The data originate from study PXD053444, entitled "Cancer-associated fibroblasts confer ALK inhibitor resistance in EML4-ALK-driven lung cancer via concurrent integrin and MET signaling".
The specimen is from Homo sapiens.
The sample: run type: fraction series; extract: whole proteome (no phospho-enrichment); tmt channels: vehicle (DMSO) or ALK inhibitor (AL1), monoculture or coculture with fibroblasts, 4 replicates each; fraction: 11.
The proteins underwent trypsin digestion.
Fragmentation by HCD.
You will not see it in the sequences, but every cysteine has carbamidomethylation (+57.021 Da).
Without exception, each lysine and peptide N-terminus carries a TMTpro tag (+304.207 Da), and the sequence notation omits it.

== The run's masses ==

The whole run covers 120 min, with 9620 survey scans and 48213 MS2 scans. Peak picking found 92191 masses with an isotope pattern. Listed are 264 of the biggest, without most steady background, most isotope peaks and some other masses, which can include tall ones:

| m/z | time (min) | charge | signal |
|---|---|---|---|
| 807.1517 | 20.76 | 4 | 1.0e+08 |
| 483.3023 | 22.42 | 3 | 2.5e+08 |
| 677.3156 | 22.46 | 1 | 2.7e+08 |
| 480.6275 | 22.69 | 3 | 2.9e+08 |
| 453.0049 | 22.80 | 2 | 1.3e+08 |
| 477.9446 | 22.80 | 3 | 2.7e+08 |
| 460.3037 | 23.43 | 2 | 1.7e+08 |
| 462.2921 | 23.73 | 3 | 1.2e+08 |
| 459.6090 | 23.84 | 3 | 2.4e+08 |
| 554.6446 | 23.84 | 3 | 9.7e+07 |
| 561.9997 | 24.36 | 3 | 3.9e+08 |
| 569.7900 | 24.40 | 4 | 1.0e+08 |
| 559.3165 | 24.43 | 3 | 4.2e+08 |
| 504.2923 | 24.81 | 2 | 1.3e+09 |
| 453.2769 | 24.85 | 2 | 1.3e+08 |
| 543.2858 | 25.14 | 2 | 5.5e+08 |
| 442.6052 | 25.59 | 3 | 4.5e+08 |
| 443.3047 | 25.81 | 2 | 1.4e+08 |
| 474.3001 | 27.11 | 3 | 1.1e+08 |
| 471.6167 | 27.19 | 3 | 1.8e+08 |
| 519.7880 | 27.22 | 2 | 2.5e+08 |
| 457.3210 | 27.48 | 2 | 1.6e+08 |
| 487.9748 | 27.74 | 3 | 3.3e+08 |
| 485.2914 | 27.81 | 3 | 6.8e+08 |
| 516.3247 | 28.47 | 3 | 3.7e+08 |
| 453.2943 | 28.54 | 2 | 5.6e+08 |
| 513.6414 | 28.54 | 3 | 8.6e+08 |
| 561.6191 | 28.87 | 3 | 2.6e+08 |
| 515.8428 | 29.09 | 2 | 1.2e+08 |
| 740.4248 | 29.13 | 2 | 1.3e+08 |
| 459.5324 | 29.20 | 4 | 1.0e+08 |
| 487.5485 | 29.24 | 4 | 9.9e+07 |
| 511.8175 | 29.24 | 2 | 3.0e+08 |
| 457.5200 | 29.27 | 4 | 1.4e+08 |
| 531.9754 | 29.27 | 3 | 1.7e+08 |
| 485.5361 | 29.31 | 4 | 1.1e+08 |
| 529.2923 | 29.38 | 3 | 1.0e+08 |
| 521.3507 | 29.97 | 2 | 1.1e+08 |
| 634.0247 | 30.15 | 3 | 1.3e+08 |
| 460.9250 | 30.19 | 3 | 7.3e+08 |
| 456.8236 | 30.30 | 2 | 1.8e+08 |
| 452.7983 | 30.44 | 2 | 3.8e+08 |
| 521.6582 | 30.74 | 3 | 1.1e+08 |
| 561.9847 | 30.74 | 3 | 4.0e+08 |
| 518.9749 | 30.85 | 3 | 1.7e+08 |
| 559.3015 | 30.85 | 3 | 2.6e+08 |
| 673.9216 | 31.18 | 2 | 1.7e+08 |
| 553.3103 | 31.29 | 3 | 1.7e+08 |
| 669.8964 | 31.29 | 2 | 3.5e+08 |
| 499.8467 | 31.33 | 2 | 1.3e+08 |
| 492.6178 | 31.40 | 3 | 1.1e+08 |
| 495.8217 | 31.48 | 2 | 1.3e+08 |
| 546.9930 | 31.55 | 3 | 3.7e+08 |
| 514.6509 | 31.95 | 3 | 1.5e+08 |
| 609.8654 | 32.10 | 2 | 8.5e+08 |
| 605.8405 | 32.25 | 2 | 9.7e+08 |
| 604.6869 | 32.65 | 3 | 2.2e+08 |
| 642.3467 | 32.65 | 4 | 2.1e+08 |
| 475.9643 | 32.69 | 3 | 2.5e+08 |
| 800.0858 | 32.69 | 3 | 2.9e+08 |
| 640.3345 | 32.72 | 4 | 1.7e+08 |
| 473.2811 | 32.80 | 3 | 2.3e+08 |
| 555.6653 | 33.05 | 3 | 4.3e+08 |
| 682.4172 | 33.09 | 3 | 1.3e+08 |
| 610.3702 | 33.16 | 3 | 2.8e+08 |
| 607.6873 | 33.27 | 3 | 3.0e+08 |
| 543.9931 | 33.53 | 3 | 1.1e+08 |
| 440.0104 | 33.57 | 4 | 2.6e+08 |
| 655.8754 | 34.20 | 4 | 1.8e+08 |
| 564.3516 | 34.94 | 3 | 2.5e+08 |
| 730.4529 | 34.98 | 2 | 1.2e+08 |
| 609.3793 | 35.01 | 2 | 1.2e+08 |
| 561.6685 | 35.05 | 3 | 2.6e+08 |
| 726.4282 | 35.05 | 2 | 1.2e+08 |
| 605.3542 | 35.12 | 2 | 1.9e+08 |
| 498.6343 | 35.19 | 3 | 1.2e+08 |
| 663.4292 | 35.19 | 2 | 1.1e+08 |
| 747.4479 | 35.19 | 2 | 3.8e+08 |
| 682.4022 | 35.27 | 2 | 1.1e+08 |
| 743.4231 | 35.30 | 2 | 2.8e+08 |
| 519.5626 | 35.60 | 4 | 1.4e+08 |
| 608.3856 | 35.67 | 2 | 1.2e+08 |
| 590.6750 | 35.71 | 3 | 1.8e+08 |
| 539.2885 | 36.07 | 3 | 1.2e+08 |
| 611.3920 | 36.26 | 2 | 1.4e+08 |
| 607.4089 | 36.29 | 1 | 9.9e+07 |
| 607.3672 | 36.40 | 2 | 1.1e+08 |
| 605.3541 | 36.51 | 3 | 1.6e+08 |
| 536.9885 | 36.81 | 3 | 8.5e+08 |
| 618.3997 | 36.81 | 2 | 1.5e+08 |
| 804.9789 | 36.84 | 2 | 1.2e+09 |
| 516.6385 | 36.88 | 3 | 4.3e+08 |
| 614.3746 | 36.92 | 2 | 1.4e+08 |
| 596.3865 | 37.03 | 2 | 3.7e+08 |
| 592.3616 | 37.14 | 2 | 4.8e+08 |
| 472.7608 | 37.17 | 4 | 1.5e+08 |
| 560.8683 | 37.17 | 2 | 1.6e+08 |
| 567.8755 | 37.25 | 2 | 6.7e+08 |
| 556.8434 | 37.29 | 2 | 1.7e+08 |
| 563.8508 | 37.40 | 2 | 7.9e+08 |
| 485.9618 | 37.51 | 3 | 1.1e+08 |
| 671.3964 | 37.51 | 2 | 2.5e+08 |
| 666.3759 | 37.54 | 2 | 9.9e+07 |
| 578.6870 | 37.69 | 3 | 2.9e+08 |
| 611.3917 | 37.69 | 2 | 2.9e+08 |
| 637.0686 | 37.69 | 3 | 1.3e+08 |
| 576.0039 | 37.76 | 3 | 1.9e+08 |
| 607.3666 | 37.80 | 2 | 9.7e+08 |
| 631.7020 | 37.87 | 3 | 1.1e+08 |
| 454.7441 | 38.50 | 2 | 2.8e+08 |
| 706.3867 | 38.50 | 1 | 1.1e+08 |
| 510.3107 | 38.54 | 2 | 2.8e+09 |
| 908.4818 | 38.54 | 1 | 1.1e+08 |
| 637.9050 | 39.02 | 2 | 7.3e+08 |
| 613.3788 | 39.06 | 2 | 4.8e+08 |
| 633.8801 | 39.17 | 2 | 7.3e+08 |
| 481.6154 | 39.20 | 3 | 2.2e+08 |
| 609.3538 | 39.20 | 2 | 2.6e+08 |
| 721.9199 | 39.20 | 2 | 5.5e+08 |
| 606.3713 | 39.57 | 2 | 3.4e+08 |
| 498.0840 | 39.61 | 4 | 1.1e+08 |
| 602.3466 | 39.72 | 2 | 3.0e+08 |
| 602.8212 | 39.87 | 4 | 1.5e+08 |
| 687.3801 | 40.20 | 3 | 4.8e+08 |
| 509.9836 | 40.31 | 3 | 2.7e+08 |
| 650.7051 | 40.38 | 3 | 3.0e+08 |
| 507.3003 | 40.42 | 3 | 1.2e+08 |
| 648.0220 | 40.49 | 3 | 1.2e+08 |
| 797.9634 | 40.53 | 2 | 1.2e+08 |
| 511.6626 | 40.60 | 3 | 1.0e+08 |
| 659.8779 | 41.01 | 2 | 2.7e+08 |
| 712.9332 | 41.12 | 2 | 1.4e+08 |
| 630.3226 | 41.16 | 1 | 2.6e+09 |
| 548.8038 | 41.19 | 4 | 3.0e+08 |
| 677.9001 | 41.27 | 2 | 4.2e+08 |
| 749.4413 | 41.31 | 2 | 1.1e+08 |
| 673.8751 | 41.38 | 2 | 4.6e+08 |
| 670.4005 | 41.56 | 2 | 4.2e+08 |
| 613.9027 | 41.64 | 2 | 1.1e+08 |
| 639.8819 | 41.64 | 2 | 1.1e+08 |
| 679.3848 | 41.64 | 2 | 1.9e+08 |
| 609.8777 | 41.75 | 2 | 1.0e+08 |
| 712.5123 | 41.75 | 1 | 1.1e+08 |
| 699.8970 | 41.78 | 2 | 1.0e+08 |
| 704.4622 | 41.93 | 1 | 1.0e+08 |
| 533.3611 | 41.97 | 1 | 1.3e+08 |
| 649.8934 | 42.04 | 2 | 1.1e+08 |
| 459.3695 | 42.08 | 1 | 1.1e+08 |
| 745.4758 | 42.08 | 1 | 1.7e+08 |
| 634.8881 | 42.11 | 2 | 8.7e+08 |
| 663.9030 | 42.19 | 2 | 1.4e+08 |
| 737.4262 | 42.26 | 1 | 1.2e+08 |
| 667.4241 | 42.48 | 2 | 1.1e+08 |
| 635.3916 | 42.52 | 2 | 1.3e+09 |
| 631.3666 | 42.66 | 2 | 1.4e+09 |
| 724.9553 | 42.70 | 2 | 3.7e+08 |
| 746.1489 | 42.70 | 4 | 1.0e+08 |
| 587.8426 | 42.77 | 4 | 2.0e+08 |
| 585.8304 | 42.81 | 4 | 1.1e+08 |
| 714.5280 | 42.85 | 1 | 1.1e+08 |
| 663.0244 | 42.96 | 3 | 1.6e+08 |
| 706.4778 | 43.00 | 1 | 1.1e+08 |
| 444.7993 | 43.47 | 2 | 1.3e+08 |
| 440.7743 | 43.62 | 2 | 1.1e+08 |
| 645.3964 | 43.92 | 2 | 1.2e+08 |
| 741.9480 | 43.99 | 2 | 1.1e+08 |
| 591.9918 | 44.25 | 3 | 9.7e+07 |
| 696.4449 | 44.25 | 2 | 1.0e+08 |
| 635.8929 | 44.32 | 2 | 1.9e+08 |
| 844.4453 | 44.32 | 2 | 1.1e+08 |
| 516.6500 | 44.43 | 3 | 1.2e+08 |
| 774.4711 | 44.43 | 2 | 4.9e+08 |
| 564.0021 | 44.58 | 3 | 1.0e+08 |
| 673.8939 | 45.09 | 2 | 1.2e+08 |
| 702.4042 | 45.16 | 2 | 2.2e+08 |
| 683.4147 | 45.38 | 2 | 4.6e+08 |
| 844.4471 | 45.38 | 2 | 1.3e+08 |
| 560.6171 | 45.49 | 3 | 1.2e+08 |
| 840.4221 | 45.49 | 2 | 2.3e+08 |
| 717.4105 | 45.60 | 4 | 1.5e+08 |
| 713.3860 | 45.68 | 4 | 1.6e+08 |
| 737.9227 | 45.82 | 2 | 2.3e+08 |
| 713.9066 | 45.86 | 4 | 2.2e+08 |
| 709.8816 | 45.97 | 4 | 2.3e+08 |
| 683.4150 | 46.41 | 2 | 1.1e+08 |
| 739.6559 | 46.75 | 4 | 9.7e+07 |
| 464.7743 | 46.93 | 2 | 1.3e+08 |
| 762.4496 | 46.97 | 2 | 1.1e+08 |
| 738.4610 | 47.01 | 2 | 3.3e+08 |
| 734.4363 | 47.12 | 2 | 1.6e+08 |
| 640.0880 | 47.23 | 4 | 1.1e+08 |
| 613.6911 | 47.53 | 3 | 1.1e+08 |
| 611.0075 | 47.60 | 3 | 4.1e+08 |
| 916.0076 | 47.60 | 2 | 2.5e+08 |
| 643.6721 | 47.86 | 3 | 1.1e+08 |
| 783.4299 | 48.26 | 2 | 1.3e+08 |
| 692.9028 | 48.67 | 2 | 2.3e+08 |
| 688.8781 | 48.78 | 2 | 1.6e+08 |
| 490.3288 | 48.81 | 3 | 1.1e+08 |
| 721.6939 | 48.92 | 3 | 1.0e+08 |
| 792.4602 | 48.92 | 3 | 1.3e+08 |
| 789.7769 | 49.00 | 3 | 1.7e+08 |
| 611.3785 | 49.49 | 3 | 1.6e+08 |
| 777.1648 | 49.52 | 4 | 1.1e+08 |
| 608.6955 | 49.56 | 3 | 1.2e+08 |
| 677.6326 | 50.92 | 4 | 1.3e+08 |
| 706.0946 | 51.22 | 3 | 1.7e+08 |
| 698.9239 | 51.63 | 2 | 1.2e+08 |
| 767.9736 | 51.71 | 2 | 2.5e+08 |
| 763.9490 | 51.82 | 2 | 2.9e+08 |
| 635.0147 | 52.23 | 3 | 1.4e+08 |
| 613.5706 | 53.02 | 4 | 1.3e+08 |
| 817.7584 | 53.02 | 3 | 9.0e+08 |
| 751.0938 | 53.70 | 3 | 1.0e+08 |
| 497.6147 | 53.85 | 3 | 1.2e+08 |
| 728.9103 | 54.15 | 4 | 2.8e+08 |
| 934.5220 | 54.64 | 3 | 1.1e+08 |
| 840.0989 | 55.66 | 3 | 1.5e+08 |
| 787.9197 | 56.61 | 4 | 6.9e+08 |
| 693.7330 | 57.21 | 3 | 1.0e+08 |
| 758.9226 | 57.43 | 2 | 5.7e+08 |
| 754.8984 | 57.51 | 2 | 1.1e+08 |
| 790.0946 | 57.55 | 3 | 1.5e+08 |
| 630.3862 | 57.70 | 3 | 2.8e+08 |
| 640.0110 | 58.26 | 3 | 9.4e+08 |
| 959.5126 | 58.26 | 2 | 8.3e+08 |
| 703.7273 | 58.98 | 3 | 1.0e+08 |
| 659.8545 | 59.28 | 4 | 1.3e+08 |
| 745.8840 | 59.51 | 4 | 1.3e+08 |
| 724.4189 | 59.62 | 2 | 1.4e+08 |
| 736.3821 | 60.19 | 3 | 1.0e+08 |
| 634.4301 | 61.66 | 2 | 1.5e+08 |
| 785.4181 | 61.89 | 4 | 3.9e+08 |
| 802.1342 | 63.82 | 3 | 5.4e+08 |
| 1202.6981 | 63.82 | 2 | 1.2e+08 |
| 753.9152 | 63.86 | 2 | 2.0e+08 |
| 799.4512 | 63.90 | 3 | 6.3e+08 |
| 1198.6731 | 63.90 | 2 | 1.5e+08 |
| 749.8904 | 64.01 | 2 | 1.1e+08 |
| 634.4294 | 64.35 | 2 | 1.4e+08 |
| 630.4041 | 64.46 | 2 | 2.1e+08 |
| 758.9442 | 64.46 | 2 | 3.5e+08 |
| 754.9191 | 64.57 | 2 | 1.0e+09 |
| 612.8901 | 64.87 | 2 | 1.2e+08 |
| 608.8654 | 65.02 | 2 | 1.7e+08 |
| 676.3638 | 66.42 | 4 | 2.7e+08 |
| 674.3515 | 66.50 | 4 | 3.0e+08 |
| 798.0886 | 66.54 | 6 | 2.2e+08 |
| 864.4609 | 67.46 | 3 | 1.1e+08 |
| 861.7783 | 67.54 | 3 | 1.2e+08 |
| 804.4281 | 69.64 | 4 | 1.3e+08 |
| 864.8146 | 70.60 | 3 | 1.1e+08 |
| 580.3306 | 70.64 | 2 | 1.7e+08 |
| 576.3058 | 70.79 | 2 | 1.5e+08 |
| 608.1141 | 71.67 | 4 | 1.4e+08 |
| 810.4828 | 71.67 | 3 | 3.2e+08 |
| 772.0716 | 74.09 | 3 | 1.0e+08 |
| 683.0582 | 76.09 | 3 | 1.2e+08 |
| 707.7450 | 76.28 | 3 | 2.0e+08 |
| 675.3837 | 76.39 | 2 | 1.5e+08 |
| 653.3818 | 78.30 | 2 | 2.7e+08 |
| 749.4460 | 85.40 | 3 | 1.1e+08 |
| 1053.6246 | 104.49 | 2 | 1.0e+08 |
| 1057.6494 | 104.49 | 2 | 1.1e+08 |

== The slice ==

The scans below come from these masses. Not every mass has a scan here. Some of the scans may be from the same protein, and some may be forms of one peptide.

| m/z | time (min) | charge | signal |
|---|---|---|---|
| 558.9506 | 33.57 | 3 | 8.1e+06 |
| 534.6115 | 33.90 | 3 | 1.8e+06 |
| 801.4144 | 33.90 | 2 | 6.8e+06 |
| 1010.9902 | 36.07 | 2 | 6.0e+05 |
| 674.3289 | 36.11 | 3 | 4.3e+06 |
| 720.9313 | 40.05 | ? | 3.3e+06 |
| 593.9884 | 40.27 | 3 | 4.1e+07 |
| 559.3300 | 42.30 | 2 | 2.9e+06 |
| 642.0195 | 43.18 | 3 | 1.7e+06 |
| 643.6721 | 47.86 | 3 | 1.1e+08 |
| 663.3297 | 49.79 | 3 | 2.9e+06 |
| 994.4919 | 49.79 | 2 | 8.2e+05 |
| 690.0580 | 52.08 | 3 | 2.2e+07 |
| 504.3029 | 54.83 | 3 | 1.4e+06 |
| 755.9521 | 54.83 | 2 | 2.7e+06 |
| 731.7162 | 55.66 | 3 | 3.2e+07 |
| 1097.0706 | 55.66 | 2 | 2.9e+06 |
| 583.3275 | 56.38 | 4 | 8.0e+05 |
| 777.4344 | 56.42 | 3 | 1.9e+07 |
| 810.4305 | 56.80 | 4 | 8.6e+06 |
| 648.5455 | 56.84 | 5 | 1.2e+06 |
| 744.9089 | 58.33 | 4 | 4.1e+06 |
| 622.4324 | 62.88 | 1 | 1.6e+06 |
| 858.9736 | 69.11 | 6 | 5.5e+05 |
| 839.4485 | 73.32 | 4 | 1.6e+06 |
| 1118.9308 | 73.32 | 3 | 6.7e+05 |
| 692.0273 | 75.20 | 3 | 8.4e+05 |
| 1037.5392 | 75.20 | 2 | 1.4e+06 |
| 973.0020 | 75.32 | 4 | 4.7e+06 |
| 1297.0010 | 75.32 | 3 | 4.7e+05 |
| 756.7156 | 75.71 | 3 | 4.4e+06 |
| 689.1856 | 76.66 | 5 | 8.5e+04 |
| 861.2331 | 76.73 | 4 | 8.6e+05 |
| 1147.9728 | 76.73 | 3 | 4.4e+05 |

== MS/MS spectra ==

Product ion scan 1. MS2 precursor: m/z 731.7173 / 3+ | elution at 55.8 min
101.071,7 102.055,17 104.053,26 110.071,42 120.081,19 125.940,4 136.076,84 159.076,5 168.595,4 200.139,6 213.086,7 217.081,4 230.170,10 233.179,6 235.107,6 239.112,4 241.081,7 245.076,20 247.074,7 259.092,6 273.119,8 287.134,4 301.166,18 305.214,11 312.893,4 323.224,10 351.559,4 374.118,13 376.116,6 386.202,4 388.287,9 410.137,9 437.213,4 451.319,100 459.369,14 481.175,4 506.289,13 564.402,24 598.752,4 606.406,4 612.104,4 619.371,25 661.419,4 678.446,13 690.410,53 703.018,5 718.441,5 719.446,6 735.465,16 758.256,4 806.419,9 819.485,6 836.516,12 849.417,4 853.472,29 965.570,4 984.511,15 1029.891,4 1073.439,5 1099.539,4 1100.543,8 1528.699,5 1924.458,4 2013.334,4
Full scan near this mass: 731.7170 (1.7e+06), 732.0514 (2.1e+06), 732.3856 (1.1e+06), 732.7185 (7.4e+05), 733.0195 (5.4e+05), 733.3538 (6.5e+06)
Marked peaks: y1 = 451.319, y2 = 564.402, y3 = 678.446, y4 = 735.465, y5 = 836.516, b2 = 506.289, b3 = 619.371, b4 = 690.410, b5 = 853.472, b6 = 984.511, b7 = 1099.539, y3-NH3 = 661.419, y4-NH3 = 718.441, y5-NH3 = 819.485, int TG = 159.076, int DE-CO = 217.081, int AY = 235.107, int EE-H2O = 241.081, int DE = 245.076, int MD = 247.074, int EE = 259.092, int TGN = 273.119, int DEE = 374.118, int MDE = 376.116, int TGNL = 386.202, int YMD = 410.137, int AYMD = 481.175, imm. E = 102.055, imm. M = 104.053, imm. Y = 136.076, tag ion = 305.214
Candidate: NSIAYMDEETGNLK
Conf.: 99%
Source protein: Collagen alpha-2(I) chain (COL1A2, P08123)

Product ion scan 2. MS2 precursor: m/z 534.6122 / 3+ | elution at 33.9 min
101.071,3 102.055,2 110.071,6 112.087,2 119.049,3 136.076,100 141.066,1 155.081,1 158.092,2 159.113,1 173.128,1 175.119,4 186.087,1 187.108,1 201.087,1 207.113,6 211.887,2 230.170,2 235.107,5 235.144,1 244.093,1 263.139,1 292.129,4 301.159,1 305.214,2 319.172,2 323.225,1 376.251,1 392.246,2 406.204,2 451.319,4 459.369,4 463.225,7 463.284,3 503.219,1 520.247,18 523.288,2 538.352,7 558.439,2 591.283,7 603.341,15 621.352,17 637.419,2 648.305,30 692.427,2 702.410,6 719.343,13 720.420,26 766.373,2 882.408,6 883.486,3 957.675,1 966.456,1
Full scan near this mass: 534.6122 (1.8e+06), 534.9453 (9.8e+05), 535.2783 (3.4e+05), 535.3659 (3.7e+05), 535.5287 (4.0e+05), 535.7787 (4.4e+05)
Marked peaks: y1 = 175.119, y3 = 319.172, y4 = 406.204, y5 = 463.225, y6 = 520.247, y7 = 591.283, y8 = 648.305, y9 = 719.343, y10 = 882.408, b1 = 392.246, b2 = 463.284, b4 = 621.352, b5 = 720.420, b6 = 883.486, y1-NH3 = 158.092, y3-H2O = 301.159, y6-NH3 = 503.219, b4-H2O = 603.341, b5-H2O = 702.410, a5 = 692.427, int SV-CO = 159.113, int GAG = 186.087, int SV = 187.108, int YA-CO = 207.113, int YA = 235.107, int VY-CO = 235.144, int VY = 263.139, int YAG = 292.129, imm. R-NH3 = 112.087, imm. Y = 136.076, tag ion = 305.214
Candidate: SAASVYAGAGGSGSR
Conf.: 99%
Source protein: Keratin, type I cytoskeletal 18 (KRT18, P05783) (or a close relative)

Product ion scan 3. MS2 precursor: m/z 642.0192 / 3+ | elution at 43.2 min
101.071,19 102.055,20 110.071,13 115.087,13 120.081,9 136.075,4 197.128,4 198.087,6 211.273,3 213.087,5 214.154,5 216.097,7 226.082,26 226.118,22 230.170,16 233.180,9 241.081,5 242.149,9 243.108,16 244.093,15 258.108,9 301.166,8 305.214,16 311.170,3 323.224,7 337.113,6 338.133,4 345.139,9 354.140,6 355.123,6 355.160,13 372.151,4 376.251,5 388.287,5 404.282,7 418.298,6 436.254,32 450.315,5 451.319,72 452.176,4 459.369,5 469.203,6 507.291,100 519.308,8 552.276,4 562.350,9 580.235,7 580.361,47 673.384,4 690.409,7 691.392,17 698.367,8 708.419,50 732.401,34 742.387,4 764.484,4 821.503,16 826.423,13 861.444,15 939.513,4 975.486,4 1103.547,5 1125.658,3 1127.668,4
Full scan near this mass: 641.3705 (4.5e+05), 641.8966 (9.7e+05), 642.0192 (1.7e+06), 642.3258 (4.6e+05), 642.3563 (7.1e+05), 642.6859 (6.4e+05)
Marked peaks: y1 = 451.319, y2 = 580.361, y3 = 708.419, y4 = 821.503, b1 = 436.254, b2 = 507.291, b4 = 732.401, b5 = 861.444, b6 = 975.486, b7 = 1103.547, y2-H2O = 562.350, y3-H2O = 690.409, y3-NH3 = 691.392, int QL-CO = 214.154, int EN-CO = 216.097, int EN-H2O = 226.082, int PQ = 226.118, int QL = 242.149, int NQ = 243.108, int EN = 244.093, int QE = 258.108, int QEN-H2O = 354.140, int PQE = 355.160, int QEN = 372.151, int PQEN = 469.203, imm. Q = 101.071, imm. E = 102.055, tag ion = 305.214
Candidate: MAPQENQLQEK
Conf.: 99%
Source protein: DNA repair protein XRCC4 (XRCC4, Q13426)

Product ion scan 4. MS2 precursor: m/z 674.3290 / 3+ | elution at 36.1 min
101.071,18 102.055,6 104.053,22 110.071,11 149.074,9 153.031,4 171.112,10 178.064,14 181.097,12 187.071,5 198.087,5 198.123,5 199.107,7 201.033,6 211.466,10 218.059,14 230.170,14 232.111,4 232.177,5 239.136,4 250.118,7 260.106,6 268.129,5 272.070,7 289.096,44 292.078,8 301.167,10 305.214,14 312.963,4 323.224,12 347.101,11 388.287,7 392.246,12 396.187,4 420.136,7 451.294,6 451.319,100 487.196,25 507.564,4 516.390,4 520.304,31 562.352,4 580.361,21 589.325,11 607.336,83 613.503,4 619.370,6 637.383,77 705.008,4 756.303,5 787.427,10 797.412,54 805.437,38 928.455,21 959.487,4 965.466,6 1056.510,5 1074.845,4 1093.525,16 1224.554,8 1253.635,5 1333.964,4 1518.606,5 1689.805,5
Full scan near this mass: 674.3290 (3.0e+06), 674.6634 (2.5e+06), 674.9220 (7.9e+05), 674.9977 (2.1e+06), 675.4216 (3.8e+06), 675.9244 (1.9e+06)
Marked peaks: y1 = 451.319, y2 = 580.361, y3 = 637.383, y4 = 797.412, y5 = 928.455, y6 = 1056.510, b1 = 392.246, b2 = 520.304, b3 = 607.336, b5 = 805.437, b6 = 965.466, b7 = 1093.525, b8 = 1224.554, y2-H2O = 562.352, y3-H2O = 619.370, b3-H2O = 589.325, b5-H2O = 787.427, int PT-CO = 171.112, int PT-H2O = 181.097, int GE = 187.071, int PT = 199.107, int CG = 218.059, int QM-CO = 232.111, int QM = 260.106, int CQ = 289.096, int MC = 292.078, int CGE = 347.101, int CQM = 420.136, int PTCQ = 487.196, imm. Q = 101.071, imm. E = 102.055, imm. M = 104.053, tag ion = 305.214
Candidate: SQSPTCQMCGEK
Conf.: 99%
Source protein: Tetraspanin-31 (TSPAN31, Q12999)

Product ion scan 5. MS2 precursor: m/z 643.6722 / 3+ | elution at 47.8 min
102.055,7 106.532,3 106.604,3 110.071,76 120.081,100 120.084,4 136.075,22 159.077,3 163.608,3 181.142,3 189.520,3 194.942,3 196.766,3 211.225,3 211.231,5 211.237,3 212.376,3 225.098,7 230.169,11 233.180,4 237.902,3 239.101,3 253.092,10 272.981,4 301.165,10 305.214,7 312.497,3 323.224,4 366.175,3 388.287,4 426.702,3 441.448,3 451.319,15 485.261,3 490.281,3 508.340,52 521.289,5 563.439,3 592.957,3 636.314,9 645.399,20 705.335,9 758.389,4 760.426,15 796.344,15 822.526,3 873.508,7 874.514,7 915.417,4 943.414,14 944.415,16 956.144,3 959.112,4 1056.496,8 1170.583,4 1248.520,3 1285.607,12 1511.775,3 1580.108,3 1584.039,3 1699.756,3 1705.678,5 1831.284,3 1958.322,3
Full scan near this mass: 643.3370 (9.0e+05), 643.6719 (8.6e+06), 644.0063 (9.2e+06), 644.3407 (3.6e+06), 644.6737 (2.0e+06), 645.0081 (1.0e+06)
Marked peaks: y1 = 451.319, y2 = 508.340, y3 = 645.399, y4 = 760.426, y5 = 873.508, b2 = 521.289, b3 = 636.314, b4 = 796.344, b5 = 943.414, b6 = 1056.496, a5 = 915.417, int DH-CO = 225.098, int DH = 253.092, int LDH = 366.175, imm. E = 102.055, imm. H = 110.071, imm. F = 120.081, tag ion = 305.214, y5 isotope = 874.514, b5 isotope = 944.415
Candidate: SEDCFILDHGK
Conf.: 99%
Source protein: Gelsolin (GSN, P06396)

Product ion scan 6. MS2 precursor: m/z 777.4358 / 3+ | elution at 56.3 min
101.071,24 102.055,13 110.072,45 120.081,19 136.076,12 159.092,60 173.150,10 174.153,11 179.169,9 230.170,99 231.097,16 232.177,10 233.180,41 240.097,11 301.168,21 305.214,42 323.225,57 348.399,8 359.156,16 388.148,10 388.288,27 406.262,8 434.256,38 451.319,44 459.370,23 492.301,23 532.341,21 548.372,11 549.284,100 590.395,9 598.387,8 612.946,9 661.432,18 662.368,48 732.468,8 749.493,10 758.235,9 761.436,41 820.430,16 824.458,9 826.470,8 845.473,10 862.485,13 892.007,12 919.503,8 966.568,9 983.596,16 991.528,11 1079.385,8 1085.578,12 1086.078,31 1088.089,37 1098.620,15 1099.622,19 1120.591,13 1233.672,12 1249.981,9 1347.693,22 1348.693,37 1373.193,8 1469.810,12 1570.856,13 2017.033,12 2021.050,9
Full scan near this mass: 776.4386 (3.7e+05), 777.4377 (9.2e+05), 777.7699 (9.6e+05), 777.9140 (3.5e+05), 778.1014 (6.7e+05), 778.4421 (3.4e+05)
Marked peaks: y1 = 451.319, y4 = 749.493, y6 = 983.596, y6++ = 492.301, y7 = 1098.620, b1 = 434.256, b2 = 549.284, b3 = 662.368, b4 = 761.436, b5 = 862.485, b6 = 991.528, b9 = 1347.693, y2-NH3 = 590.395, y3-NH3 = 661.432, y4-NH3 = 732.468, y6-NH3 = 966.568, a1 = 406.262, int TEQ = 359.156, imm. Q = 101.071, imm. E = 102.055, imm. F = 120.081, tag ion = 305.214, y7 isotope = 1099.622
Candidate: EDIVTEQIDFSAARK
Conf.: 99%
Source protein: PALM2-AKAP2 fusion protein (PALM2AKAP2, Q9Y2D5)

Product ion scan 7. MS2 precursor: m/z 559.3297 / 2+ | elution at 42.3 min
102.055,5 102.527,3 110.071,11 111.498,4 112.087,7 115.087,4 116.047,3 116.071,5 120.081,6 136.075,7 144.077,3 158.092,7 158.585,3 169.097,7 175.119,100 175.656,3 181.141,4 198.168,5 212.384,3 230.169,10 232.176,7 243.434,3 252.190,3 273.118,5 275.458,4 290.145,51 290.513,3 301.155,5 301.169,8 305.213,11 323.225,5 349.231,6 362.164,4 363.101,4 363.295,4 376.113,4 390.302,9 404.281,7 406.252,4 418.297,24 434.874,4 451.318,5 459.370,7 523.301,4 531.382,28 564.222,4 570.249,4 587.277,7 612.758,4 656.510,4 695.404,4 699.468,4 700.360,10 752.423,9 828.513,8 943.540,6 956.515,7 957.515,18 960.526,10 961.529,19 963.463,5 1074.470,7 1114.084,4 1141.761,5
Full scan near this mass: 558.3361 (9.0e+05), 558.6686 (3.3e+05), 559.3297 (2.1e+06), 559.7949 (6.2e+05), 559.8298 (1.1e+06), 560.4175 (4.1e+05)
Marked peaks: y1 = 175.119, y2 = 290.145, y5 = 587.277, y6 = 700.360, b1 = 418.297, b2 = 531.382, b4 = 699.468, b5 = 828.513, b6 = 943.540, y1-NH3 = 158.092, y2-NH3 = 273.118, y5-NH3 = 570.249, a1 = 390.302, int PA = 169.097, imm. E = 102.055, imm. R-NH3 = 112.087, tag ion = 305.213
Candidate: ILPAEDR
Conf.: 95%
Source protein: PALM2-AKAP2 fusion protein (PALM2AKAP2, Q9Y2D5)

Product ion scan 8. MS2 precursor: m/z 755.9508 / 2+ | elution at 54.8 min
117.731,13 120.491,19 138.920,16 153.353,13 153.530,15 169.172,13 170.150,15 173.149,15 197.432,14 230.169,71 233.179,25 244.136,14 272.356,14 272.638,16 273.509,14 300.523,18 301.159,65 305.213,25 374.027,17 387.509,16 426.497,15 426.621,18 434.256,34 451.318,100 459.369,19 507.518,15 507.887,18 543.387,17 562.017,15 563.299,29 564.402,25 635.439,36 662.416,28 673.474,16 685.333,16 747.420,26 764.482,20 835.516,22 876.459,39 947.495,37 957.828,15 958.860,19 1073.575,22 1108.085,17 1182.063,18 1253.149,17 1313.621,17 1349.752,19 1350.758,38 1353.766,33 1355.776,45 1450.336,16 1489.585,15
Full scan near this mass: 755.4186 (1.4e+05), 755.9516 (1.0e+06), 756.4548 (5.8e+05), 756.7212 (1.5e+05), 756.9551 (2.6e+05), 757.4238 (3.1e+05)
Marked peaks: y1 = 451.318, y2 = 564.402, y3 = 635.439, y4 = 764.482, y5 = 835.516, b1 = 434.256, b2 = 563.299, b4 = 747.420, b5 = 876.459, b6 = 947.495, tag ion = 305.213
Candidate: EELAEALK
Conf.: 99%
Source protein: DNA replication licensing factor MCM4 (MCM4, P33991)

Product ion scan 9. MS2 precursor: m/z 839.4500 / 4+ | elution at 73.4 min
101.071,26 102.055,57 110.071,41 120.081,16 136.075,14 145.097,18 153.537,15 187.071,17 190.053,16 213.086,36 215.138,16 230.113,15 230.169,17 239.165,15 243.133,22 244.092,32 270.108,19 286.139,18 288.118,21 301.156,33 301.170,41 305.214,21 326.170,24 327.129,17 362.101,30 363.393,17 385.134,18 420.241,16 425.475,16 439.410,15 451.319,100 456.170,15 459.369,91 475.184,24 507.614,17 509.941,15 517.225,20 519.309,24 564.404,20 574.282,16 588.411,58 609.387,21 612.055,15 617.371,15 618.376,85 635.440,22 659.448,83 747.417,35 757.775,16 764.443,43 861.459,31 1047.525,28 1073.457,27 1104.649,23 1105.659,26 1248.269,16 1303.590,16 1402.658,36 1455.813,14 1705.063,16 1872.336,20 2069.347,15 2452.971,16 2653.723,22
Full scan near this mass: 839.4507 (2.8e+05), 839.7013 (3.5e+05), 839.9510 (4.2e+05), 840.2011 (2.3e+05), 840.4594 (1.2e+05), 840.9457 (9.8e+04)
Marked peaks: y1 = 451.319, y2 = 564.404, y3 = 635.440, b1 = 420.241, b2 = 519.309, b3 = 618.376, b4 = 747.417, b5 = 861.459, b7 = 1047.525, int GET-H2O = 270.108, int GET = 288.118, imm. Q = 101.071, imm. E = 102.055, tag ion = 305.214
Candidate: DVVENGETADQTLSLMEQLRGEALK
Conf.: 90%
Source protein: Glutamine--tRNA ligase (QARS1, P47897)

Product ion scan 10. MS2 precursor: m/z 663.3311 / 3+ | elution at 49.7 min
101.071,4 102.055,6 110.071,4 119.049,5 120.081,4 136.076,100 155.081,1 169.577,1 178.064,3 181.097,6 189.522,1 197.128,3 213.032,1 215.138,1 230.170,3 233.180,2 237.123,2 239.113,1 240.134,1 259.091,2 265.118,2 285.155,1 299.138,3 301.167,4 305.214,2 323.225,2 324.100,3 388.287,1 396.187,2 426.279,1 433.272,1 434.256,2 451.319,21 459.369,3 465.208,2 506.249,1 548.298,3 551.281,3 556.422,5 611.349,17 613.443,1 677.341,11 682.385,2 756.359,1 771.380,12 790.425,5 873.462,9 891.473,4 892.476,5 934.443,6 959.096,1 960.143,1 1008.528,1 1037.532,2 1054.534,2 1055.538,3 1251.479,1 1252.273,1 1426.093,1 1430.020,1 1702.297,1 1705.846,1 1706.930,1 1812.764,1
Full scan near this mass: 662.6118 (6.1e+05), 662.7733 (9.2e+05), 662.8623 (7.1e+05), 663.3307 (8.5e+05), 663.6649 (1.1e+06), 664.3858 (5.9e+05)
Marked peaks: y1 = 451.319, y2 = 611.349, y3 = 771.380, y4 = 934.443, b1 = 434.256, b2 = 548.298, b3 = 677.341, b4 = 790.425, b5 = 891.473, b6 = 1054.534, b5-H2O = 873.462, int LT-H2O = 197.128, int LT = 215.138, int TY-CO = 237.123, int TY = 265.118, int YC = 324.100, imm. E = 102.055, imm. Y = 136.076, tag ion = 305.214, b5 isotope = 892.476, b6 isotope = 1055.538
Candidate: ENELTYYCCK
Conf.: 99%
Source protein: CD59 glycoprotein (CD59, P13987)

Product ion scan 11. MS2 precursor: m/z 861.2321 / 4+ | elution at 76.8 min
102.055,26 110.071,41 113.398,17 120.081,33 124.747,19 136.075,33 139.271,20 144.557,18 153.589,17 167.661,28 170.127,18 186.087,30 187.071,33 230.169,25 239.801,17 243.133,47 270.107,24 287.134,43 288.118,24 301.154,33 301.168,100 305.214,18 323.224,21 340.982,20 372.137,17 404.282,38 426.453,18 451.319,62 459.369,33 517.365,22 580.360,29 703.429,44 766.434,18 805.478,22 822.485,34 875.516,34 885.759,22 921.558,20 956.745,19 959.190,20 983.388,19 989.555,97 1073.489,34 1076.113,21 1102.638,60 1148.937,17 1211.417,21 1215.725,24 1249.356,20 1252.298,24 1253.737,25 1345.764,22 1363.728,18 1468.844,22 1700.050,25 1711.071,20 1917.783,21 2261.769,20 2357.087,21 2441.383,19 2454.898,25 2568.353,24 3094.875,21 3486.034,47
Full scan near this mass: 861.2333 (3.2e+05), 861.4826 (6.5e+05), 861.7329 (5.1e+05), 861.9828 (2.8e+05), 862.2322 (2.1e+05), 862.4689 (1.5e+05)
Marked peaks: y1 = 451.319, y2 = 580.360, y4 = 822.485, y5 = 921.558, b1 = 404.282, b2 = 517.365, b4 = 703.429, b6 = 875.516, b7 = 989.555, b8 = 1102.638, b9 = 1215.725, int GET-H2O = 270.107, int TAN = 287.134, int GET = 288.118, imm. E = 102.055, imm. H = 110.071, tag ion = 305.214
Candidate: VLGETANILETGETLEPAGAHLVLEEK
Conf.: 90%
Source protein: A-kinase anchor protein 12 (AKAP12, Q02952)

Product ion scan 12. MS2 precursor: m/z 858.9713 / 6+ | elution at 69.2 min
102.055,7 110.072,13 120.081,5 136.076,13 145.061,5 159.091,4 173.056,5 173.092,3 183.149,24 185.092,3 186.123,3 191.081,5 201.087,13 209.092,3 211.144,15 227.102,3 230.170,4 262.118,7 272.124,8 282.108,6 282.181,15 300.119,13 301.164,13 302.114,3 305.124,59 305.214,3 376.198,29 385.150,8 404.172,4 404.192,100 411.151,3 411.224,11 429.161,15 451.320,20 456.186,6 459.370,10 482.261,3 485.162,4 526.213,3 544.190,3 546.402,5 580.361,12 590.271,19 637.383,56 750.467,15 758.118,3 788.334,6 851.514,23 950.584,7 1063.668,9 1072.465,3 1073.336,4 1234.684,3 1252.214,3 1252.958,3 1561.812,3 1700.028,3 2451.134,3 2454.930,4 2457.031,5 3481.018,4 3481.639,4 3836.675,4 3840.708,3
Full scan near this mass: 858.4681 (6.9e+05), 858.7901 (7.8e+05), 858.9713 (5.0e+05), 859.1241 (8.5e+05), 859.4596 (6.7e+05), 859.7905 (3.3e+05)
Marked peaks: none
Candidate: unknown

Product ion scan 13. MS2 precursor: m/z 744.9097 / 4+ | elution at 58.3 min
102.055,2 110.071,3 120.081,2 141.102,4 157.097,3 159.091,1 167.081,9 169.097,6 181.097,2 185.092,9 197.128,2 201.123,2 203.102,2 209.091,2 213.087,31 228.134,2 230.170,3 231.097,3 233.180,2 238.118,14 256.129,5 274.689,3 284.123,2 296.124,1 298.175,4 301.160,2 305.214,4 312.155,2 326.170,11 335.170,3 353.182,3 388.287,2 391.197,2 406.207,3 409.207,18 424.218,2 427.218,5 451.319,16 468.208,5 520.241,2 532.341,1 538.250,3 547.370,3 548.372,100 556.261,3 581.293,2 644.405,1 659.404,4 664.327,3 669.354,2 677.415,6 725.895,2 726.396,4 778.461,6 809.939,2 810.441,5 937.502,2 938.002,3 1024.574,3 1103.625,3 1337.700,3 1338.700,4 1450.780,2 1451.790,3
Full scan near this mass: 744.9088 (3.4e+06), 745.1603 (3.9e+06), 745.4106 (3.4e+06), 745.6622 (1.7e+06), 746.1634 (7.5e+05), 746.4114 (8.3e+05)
Marked peaks: y1 = 451.319, y2 = 548.372, y2++ = 274.689, y3 = 677.415, y4 = 778.461, y7 = 1103.625, b6 = 1024.574, b9 = 1337.700, b9++ = 669.354, b10 = 1450.780, b10++ = 725.895, b12++ = 809.939, b15++ = 937.502, y3-H2O = 659.404, int PA-CO = 141.102, int PS-CO = 157.097, int PS-H2O = 167.081, int PA = 169.097, int PS = 185.092, int TE-CO = 203.102, int PD = 213.087, int TE = 231.097, int APS-H2O = 238.118, int APS = 256.129, int APD = 284.123, int DLP = 326.170, int PAPS = 353.182, int PAPSA = 424.218, int LPTD = 427.218, int PSAPD = 468.208, int PDLTE = 556.261, int PSAPDL = 581.293, imm. E = 102.055, tag ion = 305.214, b15++ isotope = 938.002, b9 isotope = 1338.700, b10 isotope = 1451.790
Candidate: YRSEALPTDLPAPSAPDLTEPK
Conf.: 90%
Source protein: Glucosidase 2 subunit beta (PRKCSH, P14314)

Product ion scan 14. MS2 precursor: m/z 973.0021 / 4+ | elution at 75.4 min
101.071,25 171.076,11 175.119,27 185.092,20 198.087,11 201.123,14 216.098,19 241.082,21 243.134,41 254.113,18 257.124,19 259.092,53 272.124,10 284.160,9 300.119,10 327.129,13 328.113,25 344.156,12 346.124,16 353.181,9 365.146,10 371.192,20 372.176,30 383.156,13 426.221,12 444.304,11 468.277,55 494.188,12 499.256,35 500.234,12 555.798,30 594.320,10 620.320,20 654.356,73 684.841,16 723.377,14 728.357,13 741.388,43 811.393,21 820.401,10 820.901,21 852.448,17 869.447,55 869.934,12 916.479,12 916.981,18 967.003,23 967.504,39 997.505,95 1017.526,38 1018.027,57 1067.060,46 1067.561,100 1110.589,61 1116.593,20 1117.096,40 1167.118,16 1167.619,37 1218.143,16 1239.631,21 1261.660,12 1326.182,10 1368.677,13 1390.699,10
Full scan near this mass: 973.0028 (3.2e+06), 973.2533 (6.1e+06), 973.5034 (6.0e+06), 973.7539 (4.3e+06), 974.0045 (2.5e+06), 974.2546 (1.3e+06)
Marked peaks: y1 = 175.119, y3 = 444.304, y16++ = 852.448, y17++ = 916.479, y18++ = 967.003, y19++ = 1017.526, y20++ = 1067.060, y21++ = 1116.593, y22++ = 1167.118, b1 = 468.277, b2 = 654.356, b3 = 741.388, b4 = 869.447, b5 = 997.505, b6 = 1110.589, b7 = 1239.631, b8 = 1368.677, b3-H2O = 723.377, int AAE-H2O = 254.113, int AAE = 272.124, int EES-H2O = 328.113, int SQQ = 344.156, int EES = 346.124, int QIE-H2O = 353.181, int QIE = 371.192, int IEE = 372.176, int QIEE = 500.234, imm. Q = 101.071, y17++ isotope = 916.981, y18++ isotope = 967.504, y19++ isotope = 1018.027, y20++ isotope = 1067.561, y21++ isotope = 1117.096, y22++ isotope = 1167.619
Candidate: YWSQQIEESTTVVTTQSAEVGAAETTLTELRR
Conf.: 99%
Source protein: Keratin, type I cytoskeletal 18 (KRT18, P05783) (or a close relative)

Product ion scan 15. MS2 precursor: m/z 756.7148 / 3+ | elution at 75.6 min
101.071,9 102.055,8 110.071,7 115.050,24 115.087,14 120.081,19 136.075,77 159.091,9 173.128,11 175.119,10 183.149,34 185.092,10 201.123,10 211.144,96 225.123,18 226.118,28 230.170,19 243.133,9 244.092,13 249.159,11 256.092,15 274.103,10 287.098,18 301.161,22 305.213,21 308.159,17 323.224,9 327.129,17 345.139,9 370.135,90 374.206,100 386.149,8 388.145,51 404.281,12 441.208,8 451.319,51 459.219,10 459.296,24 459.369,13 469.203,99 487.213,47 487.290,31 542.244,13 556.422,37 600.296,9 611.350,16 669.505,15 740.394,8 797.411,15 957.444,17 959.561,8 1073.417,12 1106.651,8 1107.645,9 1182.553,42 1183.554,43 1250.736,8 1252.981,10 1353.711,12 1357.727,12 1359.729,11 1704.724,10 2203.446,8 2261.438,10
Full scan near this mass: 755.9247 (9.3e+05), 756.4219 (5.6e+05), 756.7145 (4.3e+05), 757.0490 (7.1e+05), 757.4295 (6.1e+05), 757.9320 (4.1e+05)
Marked peaks: none
Candidate: not identified

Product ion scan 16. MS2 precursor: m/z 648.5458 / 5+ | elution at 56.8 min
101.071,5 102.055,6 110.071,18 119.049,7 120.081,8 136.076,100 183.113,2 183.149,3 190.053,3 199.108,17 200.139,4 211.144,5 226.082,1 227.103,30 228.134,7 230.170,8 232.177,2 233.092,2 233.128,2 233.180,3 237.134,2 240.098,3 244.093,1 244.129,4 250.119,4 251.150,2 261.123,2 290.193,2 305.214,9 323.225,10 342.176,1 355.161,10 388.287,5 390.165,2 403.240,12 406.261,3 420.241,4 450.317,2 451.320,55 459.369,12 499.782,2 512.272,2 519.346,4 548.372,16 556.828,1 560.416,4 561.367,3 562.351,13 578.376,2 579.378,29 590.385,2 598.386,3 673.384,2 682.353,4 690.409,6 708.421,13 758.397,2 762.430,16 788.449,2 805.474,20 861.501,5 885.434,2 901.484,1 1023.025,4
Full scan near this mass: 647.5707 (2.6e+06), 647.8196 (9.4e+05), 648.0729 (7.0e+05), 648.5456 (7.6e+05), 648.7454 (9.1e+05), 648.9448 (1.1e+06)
Marked peaks: y1 = 451.320, y2 = 579.378, y2++ = 290.193, y3 = 708.421, y4 = 805.474, y4++ = 403.240, b1 = 406.261, b2 = 519.346, b3 = 590.385, b5 = 762.430, b6 = 861.501, b7++ = 499.782, y2-H2O = 561.367, y2-NH3 = 562.351, y3-H2O = 690.409, y4-NH3 = 788.449, int PE-CO = 199.108, int NL-CO = 200.139, int EN-H2O = 226.082, int PE = 227.103, int NL = 228.134, int YP-CO = 233.128, int VH = 237.134, int EN = 244.093, int HI = 251.150, int YP = 261.123, int NLN = 342.176, int PEQ = 355.161, int YPE = 390.165, imm. Q = 101.071, imm. E = 102.055, imm. H = 110.071, imm. F = 120.081, imm. Y = 136.076, tag ion = 305.214
Candidate: TLAGDVHIVRGDFDENLNYPEQK
Conf.: 90%
Source protein: Vacuolar protein sorting-associated protein 29 (VPS29, Q9UBQ0)

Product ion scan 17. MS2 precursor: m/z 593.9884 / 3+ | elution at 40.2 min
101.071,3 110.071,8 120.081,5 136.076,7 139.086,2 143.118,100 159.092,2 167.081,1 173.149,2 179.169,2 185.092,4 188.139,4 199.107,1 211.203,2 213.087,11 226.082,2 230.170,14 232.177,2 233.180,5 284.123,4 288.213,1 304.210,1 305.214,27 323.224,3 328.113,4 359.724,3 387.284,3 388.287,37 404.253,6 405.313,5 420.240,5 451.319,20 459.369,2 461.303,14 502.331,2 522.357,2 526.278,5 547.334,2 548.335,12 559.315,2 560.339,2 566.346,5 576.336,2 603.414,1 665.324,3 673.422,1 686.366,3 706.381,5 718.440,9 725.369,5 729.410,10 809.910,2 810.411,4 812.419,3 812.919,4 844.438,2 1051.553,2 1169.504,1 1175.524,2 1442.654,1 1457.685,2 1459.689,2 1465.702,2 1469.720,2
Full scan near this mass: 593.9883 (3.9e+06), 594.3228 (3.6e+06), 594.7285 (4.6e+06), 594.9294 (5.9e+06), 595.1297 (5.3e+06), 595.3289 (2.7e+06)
Marked peaks: y1 = 451.319, y2 = 566.346, y3 = 729.410, y4 = 844.438, b1 = 420.240, b2 = 576.336, b6 = 1051.553, b6++ = 526.278, b8++ = 665.324, y2-H2O = 548.335, b2-NH3 = 559.315, b3-NH3 = 706.381, imm. F = 120.081, imm. Y = 136.076, tag ion = 305.214
Candidate: DRFVNDYDK
Conf.: 99%
Source protein: Reticulocalbin-2 (RCN2, Q14257)

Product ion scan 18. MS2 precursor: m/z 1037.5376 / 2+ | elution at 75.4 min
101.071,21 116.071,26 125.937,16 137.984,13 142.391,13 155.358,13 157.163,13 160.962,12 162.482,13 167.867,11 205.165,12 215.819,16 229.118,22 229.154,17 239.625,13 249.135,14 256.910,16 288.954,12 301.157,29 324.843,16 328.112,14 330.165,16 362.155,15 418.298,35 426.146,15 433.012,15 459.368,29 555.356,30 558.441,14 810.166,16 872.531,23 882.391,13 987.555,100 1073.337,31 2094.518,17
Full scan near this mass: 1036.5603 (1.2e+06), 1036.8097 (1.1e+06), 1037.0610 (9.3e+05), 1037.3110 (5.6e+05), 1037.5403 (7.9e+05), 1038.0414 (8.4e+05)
Marked peaks: y1 = 116.071, y2 = 229.154, b1 = 418.298, b2 = 555.356, b5 = 872.531, b6 = 987.555, int DPD = 328.112, int ITD = 330.165
Candidate: LHFGIDPDDTTITDLP
Conf.: 90%
Source protein: Isoaspartyl peptidase/L-asparaginase (ASRGL1, Q7L266)

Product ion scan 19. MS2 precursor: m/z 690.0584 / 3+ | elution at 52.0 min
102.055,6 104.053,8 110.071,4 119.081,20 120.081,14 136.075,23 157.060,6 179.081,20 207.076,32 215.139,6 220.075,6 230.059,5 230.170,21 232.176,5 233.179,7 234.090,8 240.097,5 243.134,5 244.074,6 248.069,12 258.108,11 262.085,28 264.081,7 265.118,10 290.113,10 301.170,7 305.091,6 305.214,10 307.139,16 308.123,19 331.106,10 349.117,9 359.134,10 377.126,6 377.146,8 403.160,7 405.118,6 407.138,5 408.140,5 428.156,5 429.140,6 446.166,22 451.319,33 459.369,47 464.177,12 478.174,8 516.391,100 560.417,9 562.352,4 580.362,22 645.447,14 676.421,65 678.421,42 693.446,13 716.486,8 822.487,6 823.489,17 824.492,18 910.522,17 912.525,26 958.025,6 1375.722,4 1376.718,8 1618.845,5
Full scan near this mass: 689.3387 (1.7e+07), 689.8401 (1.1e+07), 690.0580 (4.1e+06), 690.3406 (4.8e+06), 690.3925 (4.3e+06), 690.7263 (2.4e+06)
Marked peaks: y1 = 451.319, y2 = 580.362, y3 = 693.446, y4 = 822.487, b9 = 1375.722, y2-H2O = 562.352, y3-NH3 = 676.421, imm. E = 102.055, imm. M = 104.053, tag ion = 305.214
Candidate: VRPSEEMLELEK
Conf.: 90%
Source protein: PALM2-AKAP2 fusion protein (PALM2AKAP2, Q9Y2D5)

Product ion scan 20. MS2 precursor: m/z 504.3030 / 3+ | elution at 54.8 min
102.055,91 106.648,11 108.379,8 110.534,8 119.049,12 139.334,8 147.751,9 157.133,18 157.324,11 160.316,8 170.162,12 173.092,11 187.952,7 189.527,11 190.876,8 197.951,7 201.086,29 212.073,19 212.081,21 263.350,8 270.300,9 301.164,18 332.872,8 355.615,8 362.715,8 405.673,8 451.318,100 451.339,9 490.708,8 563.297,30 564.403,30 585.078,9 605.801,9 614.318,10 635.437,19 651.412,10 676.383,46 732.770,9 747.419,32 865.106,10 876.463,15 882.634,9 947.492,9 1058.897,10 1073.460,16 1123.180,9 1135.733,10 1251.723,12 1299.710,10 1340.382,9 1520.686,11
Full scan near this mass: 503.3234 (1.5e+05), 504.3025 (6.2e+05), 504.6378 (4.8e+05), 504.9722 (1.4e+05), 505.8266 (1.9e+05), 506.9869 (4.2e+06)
Same neutral mass as scan 8, in a different charge state and at about the same time. Recurring here: that scan's b2, b4, b5, b6, y1, y2 and y3.
Marked peaks: y1 = 451.318, y2 = 564.403, y3 = 635.437, b2 = 563.297, b3 = 676.383, b4 = 747.419, b5 = 876.463, b6 = 947.492, imm. E = 102.055
Candidate: EELAEALK
Conf.: 99%
Source protein: DNA replication licensing factor MCM4 (MCM4, P33991)

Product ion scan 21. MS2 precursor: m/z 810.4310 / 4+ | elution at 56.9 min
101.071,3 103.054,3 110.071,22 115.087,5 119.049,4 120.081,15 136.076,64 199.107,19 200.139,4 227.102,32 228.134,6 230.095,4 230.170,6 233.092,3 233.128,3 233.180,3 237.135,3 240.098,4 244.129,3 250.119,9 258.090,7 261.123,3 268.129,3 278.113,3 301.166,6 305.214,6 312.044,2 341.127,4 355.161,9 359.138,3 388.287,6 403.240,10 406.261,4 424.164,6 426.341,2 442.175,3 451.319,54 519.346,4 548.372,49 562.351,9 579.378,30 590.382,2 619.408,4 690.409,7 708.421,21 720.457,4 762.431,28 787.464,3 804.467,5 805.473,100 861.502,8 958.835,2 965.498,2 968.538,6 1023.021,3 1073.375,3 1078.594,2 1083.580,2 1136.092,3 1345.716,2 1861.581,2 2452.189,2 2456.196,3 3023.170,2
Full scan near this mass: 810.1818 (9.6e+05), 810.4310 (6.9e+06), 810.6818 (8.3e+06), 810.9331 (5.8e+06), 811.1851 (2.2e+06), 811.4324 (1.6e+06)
The same neutral mass as scan 16, in a different charge state and at about the same time. Recurring here: scan 16's b3, b5, b6, y1, y2, y3, y4 and y4++.
Marked peaks: y1 = 451.319, y2 = 579.378, y3 = 708.421, y4 = 805.473, y4++ = 403.240, y5 = 968.538, b1 = 406.261, b2 = 519.346, b3 = 590.382, b5 = 762.431, b6 = 861.502, b15++ = 965.498, b18++ = 1136.092, y2-NH3 = 562.351, y3-H2O = 690.409, y4-H2O = 787.464, int PE-CO = 199.107, int NL-CO = 200.139, int PE = 227.102, int NL = 228.134, int YP-CO = 233.128, int VH = 237.135, int NY-CO = 250.119, int YP = 261.123, int NY = 278.113, int PEQ = 355.161, imm. Q = 101.071, imm. H = 110.071, imm. F = 120.081, imm. Y = 136.076, tag ion = 305.214
Candidate: TLAGDVHIVRGDFDENLNYPEQK
Conf.: 99%
Source protein: Vacuolar protein sorting-associated protein 29 (VPS29, Q9UBQ0)

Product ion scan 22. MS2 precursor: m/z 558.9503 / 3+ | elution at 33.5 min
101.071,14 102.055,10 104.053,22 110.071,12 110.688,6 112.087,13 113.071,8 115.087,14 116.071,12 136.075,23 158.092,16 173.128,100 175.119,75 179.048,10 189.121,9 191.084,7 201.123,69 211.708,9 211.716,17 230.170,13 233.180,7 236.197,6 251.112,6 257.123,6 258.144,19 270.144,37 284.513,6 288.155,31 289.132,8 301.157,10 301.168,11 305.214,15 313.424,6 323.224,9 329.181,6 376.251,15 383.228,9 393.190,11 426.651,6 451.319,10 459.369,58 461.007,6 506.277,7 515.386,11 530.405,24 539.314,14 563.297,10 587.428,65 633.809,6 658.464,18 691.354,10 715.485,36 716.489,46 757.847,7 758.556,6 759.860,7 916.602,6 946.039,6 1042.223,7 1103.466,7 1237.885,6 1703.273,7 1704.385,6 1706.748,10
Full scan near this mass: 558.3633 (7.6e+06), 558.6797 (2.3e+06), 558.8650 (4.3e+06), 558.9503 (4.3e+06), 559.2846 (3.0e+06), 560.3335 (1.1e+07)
Marked peaks: y1 = 175.119, y3 = 393.190, y4 = 506.277, y5 = 563.297, y6 = 691.354, b1 = 376.251, b2 = 539.314, y1-NH3 = 158.092, y2-NH3 = 289.132, imm. Q = 101.071, imm. E = 102.055, imm. M = 104.053, imm. R-NH3 = 112.087, imm. Y = 136.075, tag ion = 305.214
Candidate: AYCERQGLSMR
Conf.: 99%
Source protein: Small ubiquitin-related modifier 3 (SUMO3, P55854) (or a close relative)

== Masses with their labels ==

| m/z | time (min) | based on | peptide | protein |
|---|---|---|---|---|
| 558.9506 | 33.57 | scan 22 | AYCERQGLSMR | SUMO3 (or a close relative) |
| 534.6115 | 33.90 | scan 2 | SAASVYAGAGGSGSR | KRT18 (or a close relative) |
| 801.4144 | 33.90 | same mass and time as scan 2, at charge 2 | SAASVYAGAGGSGSR | KRT18 (or a close relative) |
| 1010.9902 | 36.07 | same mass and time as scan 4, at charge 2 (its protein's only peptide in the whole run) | SQSPTCQMCGEK | TSPAN31 (rests on one peptide) |
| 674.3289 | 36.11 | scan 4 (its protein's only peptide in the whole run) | SQSPTCQMCGEK | TSPAN31 (rests on one peptide) |
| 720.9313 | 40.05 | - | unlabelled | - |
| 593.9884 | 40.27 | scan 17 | DRFVNDYDK | RCN2 |
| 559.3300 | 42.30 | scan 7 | ILPAEDR | PALM2AKAP2 |
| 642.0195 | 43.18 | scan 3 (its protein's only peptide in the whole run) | MAPQENQLQEK | XRCC4 (rests on one peptide) |
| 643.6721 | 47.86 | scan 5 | SEDCFILDHGK | GSN |
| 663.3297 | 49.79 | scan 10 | ENELTYYCCK | CD59 |
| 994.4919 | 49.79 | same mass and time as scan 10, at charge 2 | ENELTYYCCK | CD59 |
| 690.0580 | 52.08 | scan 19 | VRPSEEMLELEK | PALM2AKAP2 |
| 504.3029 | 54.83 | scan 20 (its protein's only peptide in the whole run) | EELAEALK | MCM4 (rests on one peptide) |
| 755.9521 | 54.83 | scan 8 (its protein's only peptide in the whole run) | EELAEALK | MCM4 (rests on one peptide) |
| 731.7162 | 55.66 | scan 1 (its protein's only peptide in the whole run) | NSIAYMDEETGNLK | COL1A2 (rests on one peptide) |
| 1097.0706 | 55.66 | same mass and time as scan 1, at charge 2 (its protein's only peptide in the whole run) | NSIAYMDEETGNLK | COL1A2 (rests on one peptide) |
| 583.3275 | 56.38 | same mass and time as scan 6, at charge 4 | EDIVTEQIDFSAARK | PALM2AKAP2 |
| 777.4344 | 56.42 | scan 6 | EDIVTEQIDFSAARK | PALM2AKAP2 |
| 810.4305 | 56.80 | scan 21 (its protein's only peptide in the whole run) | TLAGDVHIVRGDFDENLNYPEQK | VPS29 (rests on one peptide) |
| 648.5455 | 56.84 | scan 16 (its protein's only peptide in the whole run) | TLAGDVHIVRGDFDENLNYPEQK | VPS29 (rests on one peptide) |
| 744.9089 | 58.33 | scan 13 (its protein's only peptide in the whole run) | YRSEALPTDLPAPSAPDLTEPK | PRKCSH (rests on one peptide) |
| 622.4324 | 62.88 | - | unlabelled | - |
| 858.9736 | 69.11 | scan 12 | unlabelled | - |
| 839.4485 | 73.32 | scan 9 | DVVENGETADQTLSLMEQLRGEALK | QARS1 |
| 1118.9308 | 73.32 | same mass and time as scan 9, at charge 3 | DVVENGETADQTLSLMEQLRGEALK | QARS1 |
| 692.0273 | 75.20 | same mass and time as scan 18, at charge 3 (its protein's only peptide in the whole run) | LHFGIDPDDTTITDLP | ASRGL1 (rests on one peptide) |
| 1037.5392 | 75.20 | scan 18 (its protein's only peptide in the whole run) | LHFGIDPDDTTITDLP | ASRGL1 (rests on one peptide) |
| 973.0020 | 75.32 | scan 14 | YWSQQIEESTTVVTTQSAEVGAAETTLTELRR | KRT18 (or a close relative) |
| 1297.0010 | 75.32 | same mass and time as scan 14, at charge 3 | YWSQQIEESTTVVTTQSAEVGAAETTLTELRR | KRT18 (or a close relative) |
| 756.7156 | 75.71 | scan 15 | unlabelled | - |
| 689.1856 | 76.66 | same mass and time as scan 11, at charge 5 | VLGETANILETGETLEPAGAHLVLEEK | AKAP12 |
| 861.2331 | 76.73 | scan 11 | VLGETANILETGETLEPAGAHLVLEEK | AKAP12 |
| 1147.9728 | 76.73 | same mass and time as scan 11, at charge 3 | VLGETANILETGETLEPAGAHLVLEEK | AKAP12 |

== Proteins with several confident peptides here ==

- Scans 2 and 14: 2 peptides of Keratin, type I cytoskeletal 18 (KRT18, P05783). These scans cover residues 31-45 and 270-301 of its 430 residues.
- Scans 6, 7 and 19: 3 peptides of PALM2-AKAP2 fusion protein (PALM2AKAP2, Q9Y2D5). These scans cover residues 440-451, 545-559 and 874-880 of its 1103 residues.